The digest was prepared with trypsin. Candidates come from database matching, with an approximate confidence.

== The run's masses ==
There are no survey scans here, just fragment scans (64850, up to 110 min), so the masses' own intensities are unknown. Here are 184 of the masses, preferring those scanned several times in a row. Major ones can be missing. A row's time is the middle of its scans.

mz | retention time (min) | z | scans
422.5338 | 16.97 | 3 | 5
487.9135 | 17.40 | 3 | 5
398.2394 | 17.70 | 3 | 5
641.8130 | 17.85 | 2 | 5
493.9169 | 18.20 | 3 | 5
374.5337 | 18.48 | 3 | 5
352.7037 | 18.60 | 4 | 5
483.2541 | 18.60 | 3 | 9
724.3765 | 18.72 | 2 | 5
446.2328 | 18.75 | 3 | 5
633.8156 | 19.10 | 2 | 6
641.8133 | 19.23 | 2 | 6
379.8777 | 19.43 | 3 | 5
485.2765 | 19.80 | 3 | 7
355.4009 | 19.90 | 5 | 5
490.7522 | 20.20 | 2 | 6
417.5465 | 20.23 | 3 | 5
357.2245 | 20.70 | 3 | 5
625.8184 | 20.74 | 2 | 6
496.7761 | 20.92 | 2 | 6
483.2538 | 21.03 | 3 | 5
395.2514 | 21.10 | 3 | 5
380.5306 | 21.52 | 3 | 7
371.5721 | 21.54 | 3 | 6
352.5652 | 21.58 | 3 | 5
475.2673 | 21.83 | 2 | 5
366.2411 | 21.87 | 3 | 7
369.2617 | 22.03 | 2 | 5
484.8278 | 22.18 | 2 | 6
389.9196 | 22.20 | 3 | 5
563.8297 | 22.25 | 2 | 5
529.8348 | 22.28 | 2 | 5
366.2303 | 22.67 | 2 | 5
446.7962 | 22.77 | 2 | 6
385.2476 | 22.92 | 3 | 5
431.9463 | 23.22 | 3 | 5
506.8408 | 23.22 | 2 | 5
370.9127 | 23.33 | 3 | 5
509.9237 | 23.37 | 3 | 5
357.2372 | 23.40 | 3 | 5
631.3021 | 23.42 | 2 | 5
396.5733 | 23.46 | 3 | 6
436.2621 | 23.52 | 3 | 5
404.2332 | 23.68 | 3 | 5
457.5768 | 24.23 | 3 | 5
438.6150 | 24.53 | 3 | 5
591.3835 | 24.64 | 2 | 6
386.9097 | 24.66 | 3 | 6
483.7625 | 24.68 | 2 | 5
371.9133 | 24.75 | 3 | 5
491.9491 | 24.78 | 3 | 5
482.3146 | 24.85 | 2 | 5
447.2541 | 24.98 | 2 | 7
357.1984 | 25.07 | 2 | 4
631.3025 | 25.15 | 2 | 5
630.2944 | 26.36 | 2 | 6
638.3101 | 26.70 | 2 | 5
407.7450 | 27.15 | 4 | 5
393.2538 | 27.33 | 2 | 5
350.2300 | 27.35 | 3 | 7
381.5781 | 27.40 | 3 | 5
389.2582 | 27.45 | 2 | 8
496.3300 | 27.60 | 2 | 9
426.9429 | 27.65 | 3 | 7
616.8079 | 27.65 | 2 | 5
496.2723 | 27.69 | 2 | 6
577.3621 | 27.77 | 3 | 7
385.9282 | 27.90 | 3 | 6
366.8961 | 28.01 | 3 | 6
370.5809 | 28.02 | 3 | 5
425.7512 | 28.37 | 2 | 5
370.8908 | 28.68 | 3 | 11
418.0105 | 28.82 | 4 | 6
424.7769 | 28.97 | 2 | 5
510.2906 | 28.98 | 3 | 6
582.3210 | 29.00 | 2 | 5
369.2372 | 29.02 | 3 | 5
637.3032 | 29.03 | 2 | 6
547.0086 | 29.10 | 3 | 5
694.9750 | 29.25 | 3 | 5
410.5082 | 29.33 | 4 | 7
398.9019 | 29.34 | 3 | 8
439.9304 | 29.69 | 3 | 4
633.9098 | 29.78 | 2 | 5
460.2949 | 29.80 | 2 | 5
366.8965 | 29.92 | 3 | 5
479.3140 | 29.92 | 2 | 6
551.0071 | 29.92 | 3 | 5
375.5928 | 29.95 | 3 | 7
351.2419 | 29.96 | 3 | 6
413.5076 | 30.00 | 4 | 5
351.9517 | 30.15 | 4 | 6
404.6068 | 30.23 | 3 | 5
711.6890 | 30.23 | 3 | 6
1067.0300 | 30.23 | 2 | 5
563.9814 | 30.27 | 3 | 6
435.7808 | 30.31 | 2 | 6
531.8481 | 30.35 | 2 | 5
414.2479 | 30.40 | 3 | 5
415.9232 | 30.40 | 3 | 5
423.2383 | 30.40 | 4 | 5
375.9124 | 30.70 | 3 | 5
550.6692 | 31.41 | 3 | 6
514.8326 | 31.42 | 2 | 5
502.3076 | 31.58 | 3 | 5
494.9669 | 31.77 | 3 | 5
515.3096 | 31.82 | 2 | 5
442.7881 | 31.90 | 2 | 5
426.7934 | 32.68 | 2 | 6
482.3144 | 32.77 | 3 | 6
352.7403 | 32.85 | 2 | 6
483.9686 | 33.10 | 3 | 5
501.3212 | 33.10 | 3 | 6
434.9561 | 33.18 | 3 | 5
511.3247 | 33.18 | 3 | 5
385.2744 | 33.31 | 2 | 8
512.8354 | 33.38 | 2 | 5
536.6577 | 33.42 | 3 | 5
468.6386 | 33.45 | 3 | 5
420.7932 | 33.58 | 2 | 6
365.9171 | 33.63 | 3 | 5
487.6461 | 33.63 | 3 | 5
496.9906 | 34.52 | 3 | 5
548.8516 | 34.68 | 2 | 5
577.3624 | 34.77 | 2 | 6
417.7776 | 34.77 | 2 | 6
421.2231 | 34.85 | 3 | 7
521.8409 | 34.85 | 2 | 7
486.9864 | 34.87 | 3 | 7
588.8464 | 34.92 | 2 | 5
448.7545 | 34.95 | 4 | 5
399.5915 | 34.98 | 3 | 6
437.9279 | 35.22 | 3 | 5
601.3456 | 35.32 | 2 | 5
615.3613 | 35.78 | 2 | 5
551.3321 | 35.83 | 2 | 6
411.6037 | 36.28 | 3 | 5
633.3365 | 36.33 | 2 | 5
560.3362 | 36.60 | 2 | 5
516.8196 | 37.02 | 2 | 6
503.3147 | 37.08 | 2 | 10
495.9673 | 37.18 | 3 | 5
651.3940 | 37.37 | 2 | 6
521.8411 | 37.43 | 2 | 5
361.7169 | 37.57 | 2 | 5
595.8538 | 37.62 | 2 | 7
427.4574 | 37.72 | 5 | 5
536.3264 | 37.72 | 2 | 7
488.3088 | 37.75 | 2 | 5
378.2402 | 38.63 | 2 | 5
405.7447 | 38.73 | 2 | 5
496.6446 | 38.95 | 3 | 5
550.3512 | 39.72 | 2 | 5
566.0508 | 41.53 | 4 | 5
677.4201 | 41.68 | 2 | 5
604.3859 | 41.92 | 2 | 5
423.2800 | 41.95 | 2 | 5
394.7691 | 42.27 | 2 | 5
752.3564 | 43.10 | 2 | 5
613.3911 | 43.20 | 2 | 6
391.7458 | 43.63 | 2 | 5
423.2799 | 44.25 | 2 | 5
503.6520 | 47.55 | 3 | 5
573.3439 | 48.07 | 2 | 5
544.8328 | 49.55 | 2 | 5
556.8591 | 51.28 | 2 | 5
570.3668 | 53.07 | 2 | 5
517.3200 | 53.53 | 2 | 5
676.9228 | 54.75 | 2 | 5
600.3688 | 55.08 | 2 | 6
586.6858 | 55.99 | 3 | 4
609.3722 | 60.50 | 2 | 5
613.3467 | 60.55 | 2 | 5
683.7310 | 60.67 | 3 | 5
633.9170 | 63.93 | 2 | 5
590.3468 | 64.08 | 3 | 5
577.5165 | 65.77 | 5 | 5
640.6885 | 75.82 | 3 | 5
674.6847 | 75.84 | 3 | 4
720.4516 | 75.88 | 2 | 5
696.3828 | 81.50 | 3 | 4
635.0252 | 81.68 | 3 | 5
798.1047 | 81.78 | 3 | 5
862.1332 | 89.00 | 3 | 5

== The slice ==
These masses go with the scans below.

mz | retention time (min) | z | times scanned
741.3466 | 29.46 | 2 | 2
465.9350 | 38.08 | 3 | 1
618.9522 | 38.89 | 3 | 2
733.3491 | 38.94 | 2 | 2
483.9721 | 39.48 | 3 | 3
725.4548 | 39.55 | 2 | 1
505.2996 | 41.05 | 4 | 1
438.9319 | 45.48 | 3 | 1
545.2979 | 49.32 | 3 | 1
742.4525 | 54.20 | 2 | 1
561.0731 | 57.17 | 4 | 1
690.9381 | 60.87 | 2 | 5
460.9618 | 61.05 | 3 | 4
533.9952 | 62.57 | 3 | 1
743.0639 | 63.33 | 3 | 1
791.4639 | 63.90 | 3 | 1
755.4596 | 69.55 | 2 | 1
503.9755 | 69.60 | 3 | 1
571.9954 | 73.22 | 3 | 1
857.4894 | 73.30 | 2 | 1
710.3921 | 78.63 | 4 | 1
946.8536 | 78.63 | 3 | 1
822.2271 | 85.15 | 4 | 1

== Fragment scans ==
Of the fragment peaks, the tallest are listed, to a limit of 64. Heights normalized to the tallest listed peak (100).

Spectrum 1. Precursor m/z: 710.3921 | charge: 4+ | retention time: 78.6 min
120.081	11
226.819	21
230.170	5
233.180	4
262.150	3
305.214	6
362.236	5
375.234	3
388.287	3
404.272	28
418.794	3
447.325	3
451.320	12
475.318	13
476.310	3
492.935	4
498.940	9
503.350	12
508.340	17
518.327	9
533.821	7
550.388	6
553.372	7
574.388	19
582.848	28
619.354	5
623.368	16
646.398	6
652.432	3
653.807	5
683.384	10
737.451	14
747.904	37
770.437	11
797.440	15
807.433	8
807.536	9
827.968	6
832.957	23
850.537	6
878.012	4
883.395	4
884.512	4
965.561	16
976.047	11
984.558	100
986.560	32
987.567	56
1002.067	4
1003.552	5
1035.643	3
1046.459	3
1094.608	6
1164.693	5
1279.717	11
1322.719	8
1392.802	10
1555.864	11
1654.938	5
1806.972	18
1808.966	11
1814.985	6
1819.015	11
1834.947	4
Proposed peptide: [TMTpro]-VK[TMTpro]DDNGQEVALGSFFDGK[TMTpro]
Probability correct: 99%
Peak assignments: 451.32 [y1], 508.34 [y2], 623.37 [y3], 770.44 [y4], 418.79 [b2++], 476.31 [b3++], 533.82 [b4++], 619.35 [b6++], 683.38 [b7++], 747.90 [b8++], 797.44 [b9++], 832.96 [b10++], 120.08 [imm. F], 305.21 [whole tag]
Further peaks fit a co-eluting peptide: [TMTpro]-GIVYIDEIDK[TMTpro]ISR/3 at m/z 710.42, with 262.15 [y2], 375.23 [y3], 475.32 [b2], 574.39 [b3], 737.45 [b4], 807.54 [y4], 850.54 [b5], 965.56 [b6], 1035.64 [y6], 1094.61 [b7], 1164.69 [y7], 1279.72 [y8], 1322.72 [b9], 1392.80 [y9], 1555.86 [y10], 1654.94 [y11]

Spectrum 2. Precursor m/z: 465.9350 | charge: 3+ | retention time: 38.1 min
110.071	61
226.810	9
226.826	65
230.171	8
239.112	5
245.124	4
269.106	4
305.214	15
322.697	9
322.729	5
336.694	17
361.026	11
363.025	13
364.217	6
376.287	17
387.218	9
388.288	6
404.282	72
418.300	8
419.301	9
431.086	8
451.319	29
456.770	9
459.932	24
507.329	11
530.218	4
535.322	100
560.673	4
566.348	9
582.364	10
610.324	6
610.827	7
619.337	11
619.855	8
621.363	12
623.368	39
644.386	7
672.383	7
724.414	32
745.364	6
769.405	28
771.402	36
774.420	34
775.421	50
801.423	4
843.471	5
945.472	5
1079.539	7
Proposed peptide: [TMTpro]-VMHTGDK[TMTpro]
Probability correct: 99%
Peak assignments: 451.32 [y1], 566.35 [y2], 623.37 [y3], 724.41 [y4], 404.28 [b1], 535.32 [b2], 672.38 [b3], 336.69 [b3++], 387.22 [b4++], 945.47 [b6], 843.47 [y5-H2O], 376.29 [a1], 507.33 [a2], 644.39 [a3], 459.93 [precursor-H2O+++], 239.11 [int HT], 269.11 [int MH], 110.07 [imm. H], 305.21 [whole tag]

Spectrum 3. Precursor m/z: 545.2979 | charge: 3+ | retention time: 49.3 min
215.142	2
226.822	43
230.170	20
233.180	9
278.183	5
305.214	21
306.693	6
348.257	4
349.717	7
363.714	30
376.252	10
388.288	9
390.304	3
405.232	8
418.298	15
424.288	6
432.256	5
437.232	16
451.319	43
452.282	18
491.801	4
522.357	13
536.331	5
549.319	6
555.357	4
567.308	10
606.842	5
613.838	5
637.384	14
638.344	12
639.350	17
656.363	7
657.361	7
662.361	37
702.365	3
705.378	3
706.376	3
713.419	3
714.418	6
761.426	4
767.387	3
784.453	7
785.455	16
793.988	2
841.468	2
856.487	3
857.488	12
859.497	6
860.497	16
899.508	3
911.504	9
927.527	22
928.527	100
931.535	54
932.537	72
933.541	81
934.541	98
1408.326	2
Proposed peptide: [TMTpro]-LHGNM[Oxidation]VPLNYR
Probability correct: 90%
Peak assignments: 662.36 [y5], 761.43 [y6], 418.30 [b1], 555.36 [b2], 278.18 [b2++], 306.69 [b3++], 363.71 [b4++], 437.23 [b5++], 390.30 [a1], 305.21 [whole tag]

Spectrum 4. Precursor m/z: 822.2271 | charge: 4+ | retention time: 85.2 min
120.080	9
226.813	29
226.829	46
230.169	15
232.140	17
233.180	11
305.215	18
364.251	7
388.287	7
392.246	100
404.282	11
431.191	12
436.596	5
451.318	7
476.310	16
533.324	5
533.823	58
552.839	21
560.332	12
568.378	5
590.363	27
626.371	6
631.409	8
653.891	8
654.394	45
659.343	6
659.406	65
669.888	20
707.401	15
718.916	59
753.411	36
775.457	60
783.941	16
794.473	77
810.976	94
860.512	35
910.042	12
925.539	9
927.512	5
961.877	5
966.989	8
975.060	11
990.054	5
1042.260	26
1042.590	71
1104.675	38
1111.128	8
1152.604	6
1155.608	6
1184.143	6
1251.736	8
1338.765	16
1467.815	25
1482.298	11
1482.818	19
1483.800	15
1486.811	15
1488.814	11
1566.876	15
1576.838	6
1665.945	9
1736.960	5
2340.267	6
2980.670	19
Proposed peptide: [TMTpro]-VK[TMTpro]DDLQELAVVESFPTK[TMTpro]IEGR
Probability correct: 99%
Peak assignments: 232.14 [y2], 1104.68 [y7], 552.84 [y7++], 1251.74 [y8], 626.37 [y8++], 1338.77 [y9], 669.89 [y9++], 1467.82 [y10], 1566.88 [y11], 783.94 [y11++], 1665.95 [y12], 925.54 [y14++], 990.05 [y15++], 404.28 [b1], 476.31 [b3++], 533.82 [b4++], 590.36 [b5++], 654.39 [b6++], 718.92 [b7++], 775.46 [b8++], 810.98 [b9++], 860.51 [b10++], 910.04 [b11++], 631.41 [int PTK[TMTpro]], 120.08 [imm. F], 305.22 [whole tag]

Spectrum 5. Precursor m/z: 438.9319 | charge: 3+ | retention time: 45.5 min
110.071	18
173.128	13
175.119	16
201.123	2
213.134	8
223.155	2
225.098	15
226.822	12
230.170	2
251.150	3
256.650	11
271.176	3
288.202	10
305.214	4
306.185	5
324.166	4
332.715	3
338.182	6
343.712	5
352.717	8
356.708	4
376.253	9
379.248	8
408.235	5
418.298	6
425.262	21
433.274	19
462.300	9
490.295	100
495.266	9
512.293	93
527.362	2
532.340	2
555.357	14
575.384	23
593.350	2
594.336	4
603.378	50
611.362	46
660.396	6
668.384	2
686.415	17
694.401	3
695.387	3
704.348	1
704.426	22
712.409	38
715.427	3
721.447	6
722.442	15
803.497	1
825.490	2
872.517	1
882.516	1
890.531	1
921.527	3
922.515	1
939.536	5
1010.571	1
Proposed peptide: [TMTpro]-AGGLTVSHLR
Probability correct: 99%
Peak assignments: 175.12 [y1], 288.20 [y2], 425.26 [y3], 213.13 [y3++], 512.29 [y4], 256.65 [y4++], 611.36 [y5], 306.19 [y5++], 712.41 [y6], 356.71 [y6++], 825.49 [y7], 882.52 [y8], 939.54 [y9], 376.25 [b1], 433.27 [b2], 490.30 [b3], 603.38 [b4], 704.43 [b5], 803.50 [b6], 890.53 [b7], 271.18 [y2-NH3], 408.24 [y3-NH3], 495.27 [y4-NH3], 593.35 [y5-H2O], 594.34 [y5-NH3], 694.40 [y6-H2O], 695.39 [y6-NH3], 921.53 [y9-H2O], 922.52 [y9-NH3], 686.42 [b5-H2O], 872.52 [b7-H2O], 462.30 [a3], 575.38 [a4], 173.13 [int TV-CO], 201.12 [int TV], 223.16 [int HL-CO], 225.10 [int SH], 251.15 [int HL], 324.17 [int VSH], 338.18 [int SHL], 110.07 [imm. H], 305.21 [whole tag]

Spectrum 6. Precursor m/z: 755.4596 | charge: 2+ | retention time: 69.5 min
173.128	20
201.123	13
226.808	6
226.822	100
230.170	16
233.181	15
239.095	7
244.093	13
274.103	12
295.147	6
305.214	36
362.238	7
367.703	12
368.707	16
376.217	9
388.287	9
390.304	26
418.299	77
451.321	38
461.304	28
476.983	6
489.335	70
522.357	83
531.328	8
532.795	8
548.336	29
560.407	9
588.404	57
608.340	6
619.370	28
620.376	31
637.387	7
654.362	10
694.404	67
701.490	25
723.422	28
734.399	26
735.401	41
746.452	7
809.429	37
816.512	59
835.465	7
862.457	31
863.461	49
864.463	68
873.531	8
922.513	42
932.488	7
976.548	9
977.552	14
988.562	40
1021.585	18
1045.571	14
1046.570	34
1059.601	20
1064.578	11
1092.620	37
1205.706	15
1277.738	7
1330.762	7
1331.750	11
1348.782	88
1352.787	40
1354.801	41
Proposed peptide: [TMTpro]-LAVLN[Deamidated]GDAK[TMTpro]
Probability correct: 99%
Peak assignments: 451.32 [y1], 522.36 [y2], 637.39 [y3], 694.40 [y4], 809.43 [y5], 922.51 [y6], 1021.59 [y7], 1092.62 [y8], 418.30 [b1], 489.34 [b2], 588.40 [b3], 701.49 [b4], 816.51 [b5], 873.53 [b6], 988.56 [b7], 1059.60 [b8], 619.37 [y3-H2O], 390.30 [a1], 560.41 [a3], 746.45 [precursor-H2O++], 244.09 [int GDA], 305.21 [whole tag]

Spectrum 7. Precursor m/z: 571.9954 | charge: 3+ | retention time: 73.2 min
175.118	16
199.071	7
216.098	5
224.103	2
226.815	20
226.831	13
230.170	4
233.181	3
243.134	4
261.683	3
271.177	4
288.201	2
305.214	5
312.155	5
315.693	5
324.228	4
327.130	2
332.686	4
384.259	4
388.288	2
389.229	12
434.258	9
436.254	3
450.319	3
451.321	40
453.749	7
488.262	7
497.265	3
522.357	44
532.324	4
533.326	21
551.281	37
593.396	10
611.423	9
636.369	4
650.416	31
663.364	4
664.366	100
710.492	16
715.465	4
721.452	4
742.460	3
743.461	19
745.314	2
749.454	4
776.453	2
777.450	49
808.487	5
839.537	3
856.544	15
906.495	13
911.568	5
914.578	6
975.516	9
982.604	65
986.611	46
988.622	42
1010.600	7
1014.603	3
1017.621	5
Proposed peptide: [TMTpro]-MDLLESAGAAK[TMTpro]
Probability correct: 99%
Peak assignments: 451.32 [y1], 522.36 [y2], 261.68 [y2++], 593.40 [y3], 650.42 [y4], 721.45 [y5], 808.49 [y6], 436.25 [b1], 551.28 [b2], 664.37 [b3], 777.45 [b4], 906.50 [b5], 975.52 [b6-H2O], 636.37 [a3], 749.45 [a4], 216.10 [int SAG], 243.13 [int LE], 305.21 [whole tag]
Further peaks fit a co-eluting peptide: [TMTpro]-EVPILLR/2 at m/z 572.37, with 175.12 [y1], 288.20 [y2], 533.33 [b2], 611.42 [y5], 710.49 [y6], 743.46 [b4], 856.54 [b5]

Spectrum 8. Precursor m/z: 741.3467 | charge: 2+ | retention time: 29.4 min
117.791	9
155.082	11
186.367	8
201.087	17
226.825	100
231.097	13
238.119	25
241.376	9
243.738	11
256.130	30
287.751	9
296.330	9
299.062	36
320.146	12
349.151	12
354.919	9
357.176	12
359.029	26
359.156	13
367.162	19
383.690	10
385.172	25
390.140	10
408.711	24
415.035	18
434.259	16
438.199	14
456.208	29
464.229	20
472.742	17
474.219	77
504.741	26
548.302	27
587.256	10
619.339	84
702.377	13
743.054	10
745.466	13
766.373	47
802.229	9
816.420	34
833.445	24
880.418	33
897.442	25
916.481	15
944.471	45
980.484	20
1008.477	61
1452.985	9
Proposed peptide: [TMTpro]-ENAM[Oxidation]NQPGTEA
Probability correct: 99%
Peak assignments: 320.15 [y3], 474.22 [y5], 434.26 [b1], 548.30 [b2], 619.34 [b3], 766.37 [b4], 880.42 [b5], 1008.48 [b6], 201.09 [y2-H2O], 359.16 [y4-H2O], 456.21 [y5-H2O], 702.38 [b4-CH4SO], 816.42 [b5-CH4SO], 980.48 [a6], 238.12 [int PGT-H2O], 256.13 [int PGT], 385.17 [int PGTE]

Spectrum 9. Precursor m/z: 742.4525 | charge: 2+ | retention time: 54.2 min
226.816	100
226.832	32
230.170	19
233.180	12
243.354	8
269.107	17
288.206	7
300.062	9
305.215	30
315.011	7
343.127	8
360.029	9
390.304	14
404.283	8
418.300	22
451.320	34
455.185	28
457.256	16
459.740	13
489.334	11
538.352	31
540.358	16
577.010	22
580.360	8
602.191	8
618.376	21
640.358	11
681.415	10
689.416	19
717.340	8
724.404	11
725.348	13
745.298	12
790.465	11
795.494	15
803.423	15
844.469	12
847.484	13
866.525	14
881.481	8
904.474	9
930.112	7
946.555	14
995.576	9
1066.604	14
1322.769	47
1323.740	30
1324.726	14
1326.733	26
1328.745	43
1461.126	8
Proposed peptide: [TMTpro]-LAEATGVSK[TMTpro]
Probability correct: 99%
Peak assignments: 451.32 [y1], 538.35 [y2], 795.49 [y5], 866.53 [y6], 995.58 [y7], 1066.60 [y8], 418.30 [b1], 489.33 [b2], 618.38 [b3], 689.42 [b4], 790.47 [b5], 847.48 [b6], 946.56 [b7], 390.30 [a1], 305.22 [whole tag]

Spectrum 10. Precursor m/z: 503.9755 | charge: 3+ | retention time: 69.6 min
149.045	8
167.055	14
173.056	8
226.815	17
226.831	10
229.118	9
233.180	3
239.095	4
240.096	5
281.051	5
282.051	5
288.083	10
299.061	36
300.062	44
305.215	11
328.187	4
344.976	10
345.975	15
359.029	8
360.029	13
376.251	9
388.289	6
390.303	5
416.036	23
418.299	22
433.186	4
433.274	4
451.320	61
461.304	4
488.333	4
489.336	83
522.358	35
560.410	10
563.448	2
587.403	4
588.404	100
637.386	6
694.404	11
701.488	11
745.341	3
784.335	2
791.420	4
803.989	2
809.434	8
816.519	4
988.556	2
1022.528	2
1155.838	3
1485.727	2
Same neutral mass as scan 6, at another charge and at about the same time. Shared peaks include scan 6's b4, b5, b7, y1, y2, y3, y4 and y5.
Proposed peptide: [TMTpro]-LAVLN[Deamidated]GDAK[TMTpro]
Probability correct: 99%
Peak assignments: 451.32 [y1], 522.36 [y2], 637.39 [y3], 694.40 [y4], 809.43 [y5], 418.30 [b1], 489.34 [b2], 588.40 [b3], 701.49 [b4], 816.52 [b5], 988.56 [b7], 791.42 [y5-H2O], 390.30 [a1], 560.41 [a3], 173.06 [int N[Deamidated]G], 229.12 [int LN[Deamidated]], 288.08 [int N[Deamidated]GD], 328.19 [int VLN[Deamidated]], 305.22 [whole tag]

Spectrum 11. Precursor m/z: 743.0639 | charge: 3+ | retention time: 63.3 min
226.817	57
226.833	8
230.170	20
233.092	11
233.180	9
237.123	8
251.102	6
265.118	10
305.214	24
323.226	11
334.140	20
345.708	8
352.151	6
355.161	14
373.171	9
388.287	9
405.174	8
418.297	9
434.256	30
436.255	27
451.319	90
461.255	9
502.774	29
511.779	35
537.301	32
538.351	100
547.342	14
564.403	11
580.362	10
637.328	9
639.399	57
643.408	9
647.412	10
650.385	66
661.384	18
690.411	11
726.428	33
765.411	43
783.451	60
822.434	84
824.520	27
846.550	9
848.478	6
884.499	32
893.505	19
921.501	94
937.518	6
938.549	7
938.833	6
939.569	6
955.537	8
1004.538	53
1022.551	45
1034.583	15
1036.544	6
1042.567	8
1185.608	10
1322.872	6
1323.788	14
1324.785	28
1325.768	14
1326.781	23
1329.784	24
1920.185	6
Proposed peptide: [TMTpro]-MTLN[Deamidated]GVTYSATGSTSK[TMTpro]
Probability correct: 99%
Peak assignments: 451.32 [y1], 538.35 [y2], 639.40 [y3], 726.43 [y4], 783.45 [y5], 884.50 [y6], 955.54 [y7], 1042.57 [y8], 436.26 [b1], 537.30 [b2], 650.39 [b3], 765.41 [b4], 822.43 [b5], 921.50 [b6], 1022.55 [b7], 1185.61 [b8], 937.52 [y7-H2O], 1004.54 [b7-H2O], 893.51 [a6], 233.09 [int YS-H2O], 237.12 [int TY-CO], 251.10 [int YS], 265.12 [int TY], 334.14 [int TYS-H2O], 352.15 [int TYS], 373.17 [int N[Deamidated]GVT], 305.21 [whole tag]

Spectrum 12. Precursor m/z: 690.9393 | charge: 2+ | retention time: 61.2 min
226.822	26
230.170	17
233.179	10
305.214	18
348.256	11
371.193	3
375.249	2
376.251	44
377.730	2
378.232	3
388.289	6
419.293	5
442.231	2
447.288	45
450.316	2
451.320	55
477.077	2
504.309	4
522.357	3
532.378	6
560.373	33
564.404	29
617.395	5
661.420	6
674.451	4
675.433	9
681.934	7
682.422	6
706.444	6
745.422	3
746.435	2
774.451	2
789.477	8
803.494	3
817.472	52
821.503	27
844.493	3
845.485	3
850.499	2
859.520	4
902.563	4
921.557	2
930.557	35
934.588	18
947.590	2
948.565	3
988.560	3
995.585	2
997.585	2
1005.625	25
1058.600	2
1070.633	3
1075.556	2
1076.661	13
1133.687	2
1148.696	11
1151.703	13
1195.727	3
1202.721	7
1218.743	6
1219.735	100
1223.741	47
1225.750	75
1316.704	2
Proposed peptide: [TMTpro]-AALEQLK[TMTpro]
Probability correct: 90%
Peak assignments: 451.32 [y1], 564.40 [y2], 821.50 [y4], 934.59 [y5], 1005.63 [y6], 376.25 [b1], 447.29 [b2], 560.37 [b3], 817.47 [b5], 930.56 [b6], 674.45 [y3-H2O], 675.43 [y3-NH3], 803.49 [y4-H2O], 348.26 [a1], 419.29 [a2], 532.38 [a3], 789.48 [a5], 902.56 [a6], 681.93 [precursor-H2O++], 682.42 [precursor-NH3++], 371.19 [int LEQ], 442.23 [int ALEQ], 305.21 [whole tag]

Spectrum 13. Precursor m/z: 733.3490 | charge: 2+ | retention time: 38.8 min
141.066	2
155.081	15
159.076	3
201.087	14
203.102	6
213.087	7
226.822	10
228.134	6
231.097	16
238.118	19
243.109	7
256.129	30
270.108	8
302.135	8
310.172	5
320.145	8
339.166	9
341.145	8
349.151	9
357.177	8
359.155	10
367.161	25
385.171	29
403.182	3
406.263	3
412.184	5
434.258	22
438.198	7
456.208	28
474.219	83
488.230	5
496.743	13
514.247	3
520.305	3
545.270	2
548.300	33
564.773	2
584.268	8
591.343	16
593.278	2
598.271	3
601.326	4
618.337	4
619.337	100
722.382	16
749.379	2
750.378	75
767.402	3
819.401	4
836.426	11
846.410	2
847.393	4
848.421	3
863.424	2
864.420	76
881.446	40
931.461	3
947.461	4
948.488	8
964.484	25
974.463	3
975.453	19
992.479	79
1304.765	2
Relative to scan 8, this peptide measures about 16.00 Da lighter. Recurring here: scan 8's b1, b2, b3, y3 and y5. Shifted by that mass: that scan's b4 to 750.38, b5 to 864.42, b6 to 992.48.
Proposed peptide: [TMTpro]-ENAMNQPGTEA
Probability correct: 99%
Peak assignments: 320.15 [y3], 474.22 [y5], 434.26 [b1], 548.30 [b2], 619.34 [b3], 750.38 [b4], 864.42 [b5], 992.48 [b6], 201.09 [y2-H2O], 302.14 [y3-H2O], 359.16 [y4-H2O], 456.21 [y5-H2O], 584.27 [y6-H2O], 601.33 [b3-H2O], 846.41 [b5-H2O], 847.39 [b5-NH3], 974.46 [b6-H2O], 975.45 [b6-NH3], 406.26 [a1], 520.31 [a2], 591.34 [a3], 722.38 [a4], 836.43 [a5], 964.48 [a6], 141.07 [int GT-H2O], 155.08 [int PG], 159.08 [int GT], 203.10 [int TE-CO], 213.09 [int TE-H2O], 231.10 [int TE], 238.12 [int PGT-H2O], 243.11 [int NQ], 256.13 [int PGT], 385.17 [int PGTE]

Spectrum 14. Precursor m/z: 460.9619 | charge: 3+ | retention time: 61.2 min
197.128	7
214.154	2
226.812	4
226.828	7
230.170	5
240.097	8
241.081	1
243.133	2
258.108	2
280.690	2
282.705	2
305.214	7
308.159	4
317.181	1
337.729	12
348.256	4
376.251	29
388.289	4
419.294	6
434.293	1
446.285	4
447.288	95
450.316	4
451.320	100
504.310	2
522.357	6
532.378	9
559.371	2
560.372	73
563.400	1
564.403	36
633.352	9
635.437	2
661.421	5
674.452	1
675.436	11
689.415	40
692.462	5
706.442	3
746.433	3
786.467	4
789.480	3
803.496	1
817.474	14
Same neutral mass as scan 12, in a different charge state and at about the same time. Recurring here: that scan's b1, b2, b3, b5, y1 and y2.
Proposed peptide: [TMTpro]-AALEQLK[TMTpro]
Probability correct: 95%
Peak assignments: 451.32 [y1], 564.40 [y2], 282.71 [y2++], 692.46 [y3], 376.25 [b1], 447.29 [b2], 560.37 [b3], 689.42 [b4], 817.47 [b5], 434.29 [y1-NH3], 674.45 [y3-H2O], 675.44 [y3-NH3], 803.50 [y4-H2O], 348.26 [a1], 419.29 [a2], 532.38 [a3], 661.42 [a4], 789.48 [a5], 240.10 [int EQ-H2O], 243.13 [int LE], 258.11 [int EQ], 305.21 [whole tag]

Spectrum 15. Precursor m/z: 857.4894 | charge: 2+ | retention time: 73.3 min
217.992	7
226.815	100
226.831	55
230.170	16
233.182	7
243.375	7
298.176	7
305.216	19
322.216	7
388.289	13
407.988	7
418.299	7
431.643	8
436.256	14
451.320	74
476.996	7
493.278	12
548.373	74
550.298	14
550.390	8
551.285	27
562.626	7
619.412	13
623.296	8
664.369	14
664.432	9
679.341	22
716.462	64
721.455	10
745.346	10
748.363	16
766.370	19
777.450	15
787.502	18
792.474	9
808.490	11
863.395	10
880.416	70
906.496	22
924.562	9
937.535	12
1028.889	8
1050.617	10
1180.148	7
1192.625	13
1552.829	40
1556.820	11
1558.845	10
Same neutral mass as scan 7, at another charge and at about the same time. Shared peaks include scan 7's b1, b2, b3, b4, b5, y1, y5 and y6.
Proposed peptide: [TMTpro]-MDLLESAGAAK[TMTpro]
Probability correct: 99%
Peak assignments: 451.32 [y1], 721.46 [y5], 808.49 [y6], 937.54 [y7], 1050.62 [y8], 436.26 [b1], 551.29 [b2], 664.37 [b3], 777.45 [b4], 906.50 [b5], 1192.63 [b9], 305.22 [whole tag]

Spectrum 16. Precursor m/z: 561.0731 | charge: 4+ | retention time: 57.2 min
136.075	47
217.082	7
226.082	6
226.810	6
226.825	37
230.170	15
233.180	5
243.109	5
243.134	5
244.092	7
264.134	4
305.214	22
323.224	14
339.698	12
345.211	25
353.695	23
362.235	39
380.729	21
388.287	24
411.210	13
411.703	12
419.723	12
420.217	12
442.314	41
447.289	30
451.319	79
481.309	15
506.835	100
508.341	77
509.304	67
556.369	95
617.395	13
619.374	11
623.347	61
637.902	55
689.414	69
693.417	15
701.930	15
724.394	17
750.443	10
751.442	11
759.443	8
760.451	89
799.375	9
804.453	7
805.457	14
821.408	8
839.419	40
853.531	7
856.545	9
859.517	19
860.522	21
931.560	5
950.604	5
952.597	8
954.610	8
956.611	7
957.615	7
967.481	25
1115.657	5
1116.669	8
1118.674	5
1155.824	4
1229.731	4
Proposed peptide: [TMTpro]-GFNTDQYVEK[TMTpro]K[TMTpro]
Probability correct: 99%
Peak assignments: 451.32 [y1], 442.31 [y2++], 506.84 [y3++], 556.37 [y4++], 637.90 [y5++], 701.93 [y6++], 759.44 [y7++], 362.24 [b1], 509.30 [b2], 623.35 [b3], 724.39 [b4], 839.42 [b5], 967.48 [b6], 693.42 [y6-NH3++], 750.44 [y7-H2O++], 821.41 [b5-H2O], 481.31 [a2], 217.08 [int TD], 244.09 [int DQ], 136.08 [imm. Y], 305.21 [whole tag]

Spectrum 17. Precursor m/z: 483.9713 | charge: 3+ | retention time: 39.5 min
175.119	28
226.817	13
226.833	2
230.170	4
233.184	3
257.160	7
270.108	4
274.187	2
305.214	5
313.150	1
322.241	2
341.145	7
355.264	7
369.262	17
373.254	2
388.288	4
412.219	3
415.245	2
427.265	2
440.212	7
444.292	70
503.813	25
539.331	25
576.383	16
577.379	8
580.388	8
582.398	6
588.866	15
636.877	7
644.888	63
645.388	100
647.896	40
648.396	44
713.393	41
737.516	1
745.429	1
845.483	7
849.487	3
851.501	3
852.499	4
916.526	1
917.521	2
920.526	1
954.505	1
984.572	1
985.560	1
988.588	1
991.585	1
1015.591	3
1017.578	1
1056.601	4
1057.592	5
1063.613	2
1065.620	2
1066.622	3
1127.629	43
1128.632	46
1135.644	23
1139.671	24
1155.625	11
Proposed peptide: [TMTpro]-K[TMTpro]PGDAVVR
Probability correct: 99%
Peak assignments: 175.12 [y1], 274.19 [y2], 373.25 [y3], 444.29 [y4], 713.39 [y7], 737.52 [b1], 369.26 [b1++], 503.81 [b4++], 539.33 [b5++], 588.87 [b6++], 257.16 [y2-NH3], 427.27 [y4-NH3], 270.11 [int PGD], 341.15 [int PGDA], 440.21 [int PGDAV], 305.21 [whole tag]

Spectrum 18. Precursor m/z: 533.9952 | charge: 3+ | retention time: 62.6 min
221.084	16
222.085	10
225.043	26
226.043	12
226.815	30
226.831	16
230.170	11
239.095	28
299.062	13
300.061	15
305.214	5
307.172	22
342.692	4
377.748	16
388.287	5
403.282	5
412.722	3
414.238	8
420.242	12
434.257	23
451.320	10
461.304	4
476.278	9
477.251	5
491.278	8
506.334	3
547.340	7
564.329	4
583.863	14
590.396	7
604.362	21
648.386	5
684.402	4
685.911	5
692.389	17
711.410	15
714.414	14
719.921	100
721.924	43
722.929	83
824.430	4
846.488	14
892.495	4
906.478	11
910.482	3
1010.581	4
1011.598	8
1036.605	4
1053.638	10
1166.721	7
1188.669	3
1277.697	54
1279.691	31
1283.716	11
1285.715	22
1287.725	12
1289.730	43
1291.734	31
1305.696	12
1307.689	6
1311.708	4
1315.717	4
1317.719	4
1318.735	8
Proposed peptide: [TMTpro]-EIGLEFK[TMTpro]R
Probability correct: 90%
Peak assignments: 377.75 [y3++], 1053.64 [y6], 1166.72 [y7], 583.86 [y7++], 434.26 [b1], 547.34 [b2], 604.36 [b3], 846.49 [b5], 590.40 [y2-NH3], 1036.61 [y6-NH3], 305.21 [whole tag]

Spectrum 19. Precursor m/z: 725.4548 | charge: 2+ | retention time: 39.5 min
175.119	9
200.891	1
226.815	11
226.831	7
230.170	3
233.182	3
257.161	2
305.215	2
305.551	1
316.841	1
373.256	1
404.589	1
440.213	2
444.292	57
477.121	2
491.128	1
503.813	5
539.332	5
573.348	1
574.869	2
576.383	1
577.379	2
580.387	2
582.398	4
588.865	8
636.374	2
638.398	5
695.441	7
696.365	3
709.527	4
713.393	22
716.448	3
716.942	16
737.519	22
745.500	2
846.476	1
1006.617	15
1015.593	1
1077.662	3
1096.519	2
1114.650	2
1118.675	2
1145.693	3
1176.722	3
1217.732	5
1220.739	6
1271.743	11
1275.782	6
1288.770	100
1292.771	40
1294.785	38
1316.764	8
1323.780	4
The same neutral mass as scan 17, in a different charge state and at about the same time. Shared peaks include scan 17's b1, b4++, b5++, b6++, y1, y3, y4 and y7.
Proposed peptide: [TMTpro]-K[TMTpro]PGDAVVR
Probability correct: 98%
Peak assignments: 175.12 [y1], 373.26 [y3], 444.29 [y4], 713.39 [y7], 737.52 [b1], 1006.62 [b4], 503.81 [b4++], 1077.66 [b5], 539.33 [b5++], 1176.72 [b6], 588.87 [b6++], 1275.78 [b7], 638.40 [b7++], 257.16 [y2-NH3], 696.37 [y7-NH3], 709.53 [a1], 716.45 [precursor-H2O++], 716.94 [precursor-NH3++], 440.21 [int PGDAV], 305.22 [whole tag]

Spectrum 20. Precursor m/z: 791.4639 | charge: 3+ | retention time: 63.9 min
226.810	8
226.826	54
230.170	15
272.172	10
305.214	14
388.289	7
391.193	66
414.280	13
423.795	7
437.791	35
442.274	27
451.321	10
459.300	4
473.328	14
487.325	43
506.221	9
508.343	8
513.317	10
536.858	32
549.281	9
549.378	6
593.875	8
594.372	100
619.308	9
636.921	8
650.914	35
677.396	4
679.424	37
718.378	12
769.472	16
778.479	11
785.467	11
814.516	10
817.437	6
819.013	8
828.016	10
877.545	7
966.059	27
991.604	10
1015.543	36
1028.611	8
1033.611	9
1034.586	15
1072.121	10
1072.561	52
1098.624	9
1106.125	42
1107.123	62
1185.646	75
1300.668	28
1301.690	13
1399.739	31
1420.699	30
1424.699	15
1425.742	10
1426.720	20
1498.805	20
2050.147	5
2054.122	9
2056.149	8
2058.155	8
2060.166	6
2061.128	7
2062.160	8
Proposed peptide: [TMTpro]-HK[TMTpro]VVDLGPTVVLDSER
Probability correct: 99%
Peak assignments: 391.19 [y3], 506.22 [y4], 619.31 [y5], 718.38 [y6], 817.44 [y7], 1015.54 [y9], 1072.56 [y10], 1185.65 [y11], 1300.67 [y12], 1399.74 [y13], 1498.81 [y14], 966.06 [y15++], 442.27 [b1], 437.79 [b2++], 487.33 [b3++], 536.86 [b4++], 594.37 [b5++], 650.91 [b6++], 679.42 [b7++], 778.48 [b9++], 828.02 [b10++], 877.55 [b11++], 991.60 [b13++], 769.47 [b9-H2O++], 819.01 [b10-H2O++], 414.28 [a1], 785.47 [precursor-H2O+++], 305.21 [whole tag]

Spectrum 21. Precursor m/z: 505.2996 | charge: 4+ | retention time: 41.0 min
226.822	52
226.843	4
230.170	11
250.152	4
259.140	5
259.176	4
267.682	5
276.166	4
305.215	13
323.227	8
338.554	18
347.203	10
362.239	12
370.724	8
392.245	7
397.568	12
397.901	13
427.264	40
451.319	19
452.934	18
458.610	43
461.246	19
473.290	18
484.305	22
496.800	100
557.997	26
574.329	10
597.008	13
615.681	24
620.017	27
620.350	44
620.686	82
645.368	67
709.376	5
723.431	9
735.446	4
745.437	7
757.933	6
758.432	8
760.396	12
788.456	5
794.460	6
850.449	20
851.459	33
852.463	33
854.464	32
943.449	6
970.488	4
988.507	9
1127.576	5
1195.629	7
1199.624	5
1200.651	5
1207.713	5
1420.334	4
Proposed peptide: [TMTpro]-K[TMTpro]HRVEDALNATR
Probability correct: 99%
Peak assignments: 276.17 [y2], 347.20 [y3], 461.25 [y4], 574.33 [y5], 645.37 [y6], 760.40 [y7], 988.51 [y9], 458.61 [b6+++], 558.00 [b9+++], 259.14 [y2-NH3], 970.49 [y9-H2O], 1127.58 [y10-NH3], 305.22 [whole tag]

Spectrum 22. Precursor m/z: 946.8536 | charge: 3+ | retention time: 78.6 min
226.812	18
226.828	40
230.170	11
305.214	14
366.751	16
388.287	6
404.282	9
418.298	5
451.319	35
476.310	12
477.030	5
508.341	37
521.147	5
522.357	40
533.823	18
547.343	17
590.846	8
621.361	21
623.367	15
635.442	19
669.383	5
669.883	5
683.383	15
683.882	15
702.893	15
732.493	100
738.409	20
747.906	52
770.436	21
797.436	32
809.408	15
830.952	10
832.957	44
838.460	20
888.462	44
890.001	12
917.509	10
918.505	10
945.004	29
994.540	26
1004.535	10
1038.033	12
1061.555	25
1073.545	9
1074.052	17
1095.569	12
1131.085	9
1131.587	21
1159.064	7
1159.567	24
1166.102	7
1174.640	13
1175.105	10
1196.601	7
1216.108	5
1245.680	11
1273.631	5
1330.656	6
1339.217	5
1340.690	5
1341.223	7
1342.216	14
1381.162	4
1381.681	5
Same neutral mass as scan 1, at another charge and at about the same time. Shared peaks include that scan's b7++, b8++, b9++, b10++, y1, y2, y3 and y4.
Proposed peptide: [TMTpro]-VK[TMTpro]DDNGQEVALGSFFDGK[TMTpro]
Probability correct: 99%
Peak assignments: 451.32 [y1], 508.34 [y2], 623.37 [y3], 770.44 [y4], 917.51 [y5], 1004.54 [y6], 1061.56 [y7], 1174.64 [y8], 1245.68 [y9], 404.28 [b1], 476.31 [b3++], 533.82 [b4++], 590.85 [b5++], 683.38 [b7++], 747.91 [b8++], 797.44 [b9++], 832.96 [b10++], 1166.10 [b16++], 305.21 [whole tag], 683.88 [b7++ isotope], 918.51 [y5 isotope]

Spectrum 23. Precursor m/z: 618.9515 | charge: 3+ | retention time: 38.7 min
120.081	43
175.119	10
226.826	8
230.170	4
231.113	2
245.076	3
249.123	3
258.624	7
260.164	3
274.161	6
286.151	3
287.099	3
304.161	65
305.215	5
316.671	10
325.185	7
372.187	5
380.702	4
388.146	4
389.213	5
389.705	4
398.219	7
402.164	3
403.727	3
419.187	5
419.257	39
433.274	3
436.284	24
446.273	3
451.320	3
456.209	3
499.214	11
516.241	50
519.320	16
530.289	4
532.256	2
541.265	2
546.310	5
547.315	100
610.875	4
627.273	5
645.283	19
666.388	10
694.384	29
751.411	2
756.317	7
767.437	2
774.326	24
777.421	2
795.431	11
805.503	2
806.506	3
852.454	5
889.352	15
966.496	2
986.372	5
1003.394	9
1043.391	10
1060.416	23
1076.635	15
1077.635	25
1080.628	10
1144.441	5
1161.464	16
Proposed peptide: [TMTpro]-NQFTGNDEEPDER
Probability correct: 99%
Peak assignments: 175.12 [y1], 304.16 [y2], 419.19 [y3], 516.24 [y4], 258.62 [y4++], 645.28 [y5], 774.33 [y6], 889.35 [y7], 1003.39 [y8], 1060.42 [y9], 1161.46 [y10], 419.26 [b1], 547.32 [b2], 694.38 [b3], 795.43 [b4], 852.45 [b5], 966.50 [b6], 286.15 [y2-H2O], 402.16 [y3-NH3], 499.21 [y4-NH3], 627.27 [y5-H2O], 756.32 [y6-H2O], 986.37 [y8-NH3], 1043.39 [y9-NH3], 1144.44 [y10-NH3], 530.29 [b2-NH3], 777.42 [b4-H2O], 519.32 [a2], 666.39 [a3], 767.44 [a4], 231.11 [int FT-H2O], 245.08 [int DE], 249.12 [int FT], 287.10 [int GND], 388.15 [int TGND], 120.08 [imm. F], 305.22 [whole tag]

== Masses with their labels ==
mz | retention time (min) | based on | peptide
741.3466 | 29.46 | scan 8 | [TMTpro]-ENAM[Oxidation]NQPGTEA
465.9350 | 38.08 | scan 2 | [TMTpro]-VMHTGDK[TMTpro]
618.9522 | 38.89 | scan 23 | [TMTpro]-NQFTGNDEEPDER
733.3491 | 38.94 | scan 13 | [TMTpro]-ENAMNQPGTEA
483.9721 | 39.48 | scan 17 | [TMTpro]-K[TMTpro]PGDAVVR
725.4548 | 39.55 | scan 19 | [TMTpro]-K[TMTpro]PGDAVVR
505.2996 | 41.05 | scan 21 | [TMTpro]-K[TMTpro]HRVEDALNATR
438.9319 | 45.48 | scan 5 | [TMTpro]-AGGLTVSHLR
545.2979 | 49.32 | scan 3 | [TMTpro]-LHGNM[Oxidation]VPLNYR
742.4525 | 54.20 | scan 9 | [TMTpro]-LAEATGVSK[TMTpro]
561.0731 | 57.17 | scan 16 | [TMTpro]-GFNTDQYVEK[TMTpro]K[TMTpro]
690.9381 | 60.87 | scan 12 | [TMTpro]-AALEQLK[TMTpro]
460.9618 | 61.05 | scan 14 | [TMTpro]-AALEQLK[TMTpro]
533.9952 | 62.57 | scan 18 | [TMTpro]-EIGLEFK[TMTpro]R
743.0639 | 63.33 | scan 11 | [TMTpro]-MTLN[Deamidated]GVTYSATGSTSK[TMTpro]
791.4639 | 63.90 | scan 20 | [TMTpro]-HK[TMTpro]VVDLGPTVVLDSER
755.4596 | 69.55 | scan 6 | [TMTpro]-LAVLN[Deamidated]GDAK[TMTpro]
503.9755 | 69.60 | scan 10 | [TMTpro]-LAVLN[Deamidated]GDAK[TMTpro]
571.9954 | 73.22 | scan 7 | [TMTpro]-MDLLESAGAAK[TMTpro]
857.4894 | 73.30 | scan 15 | [TMTpro]-MDLLESAGAAK[TMTpro]
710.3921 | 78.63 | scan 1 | [TMTpro]-VK[TMTpro]DDNGQEVALGSFFDGK[TMTpro]
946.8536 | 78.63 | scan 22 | [TMTpro]-VK[TMTpro]DDNGQEVALGSFFDGK[TMTpro]
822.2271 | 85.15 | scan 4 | [TMTpro]-VK[TMTpro]DDLQELAVVESFPTK[TMTpro]IEGR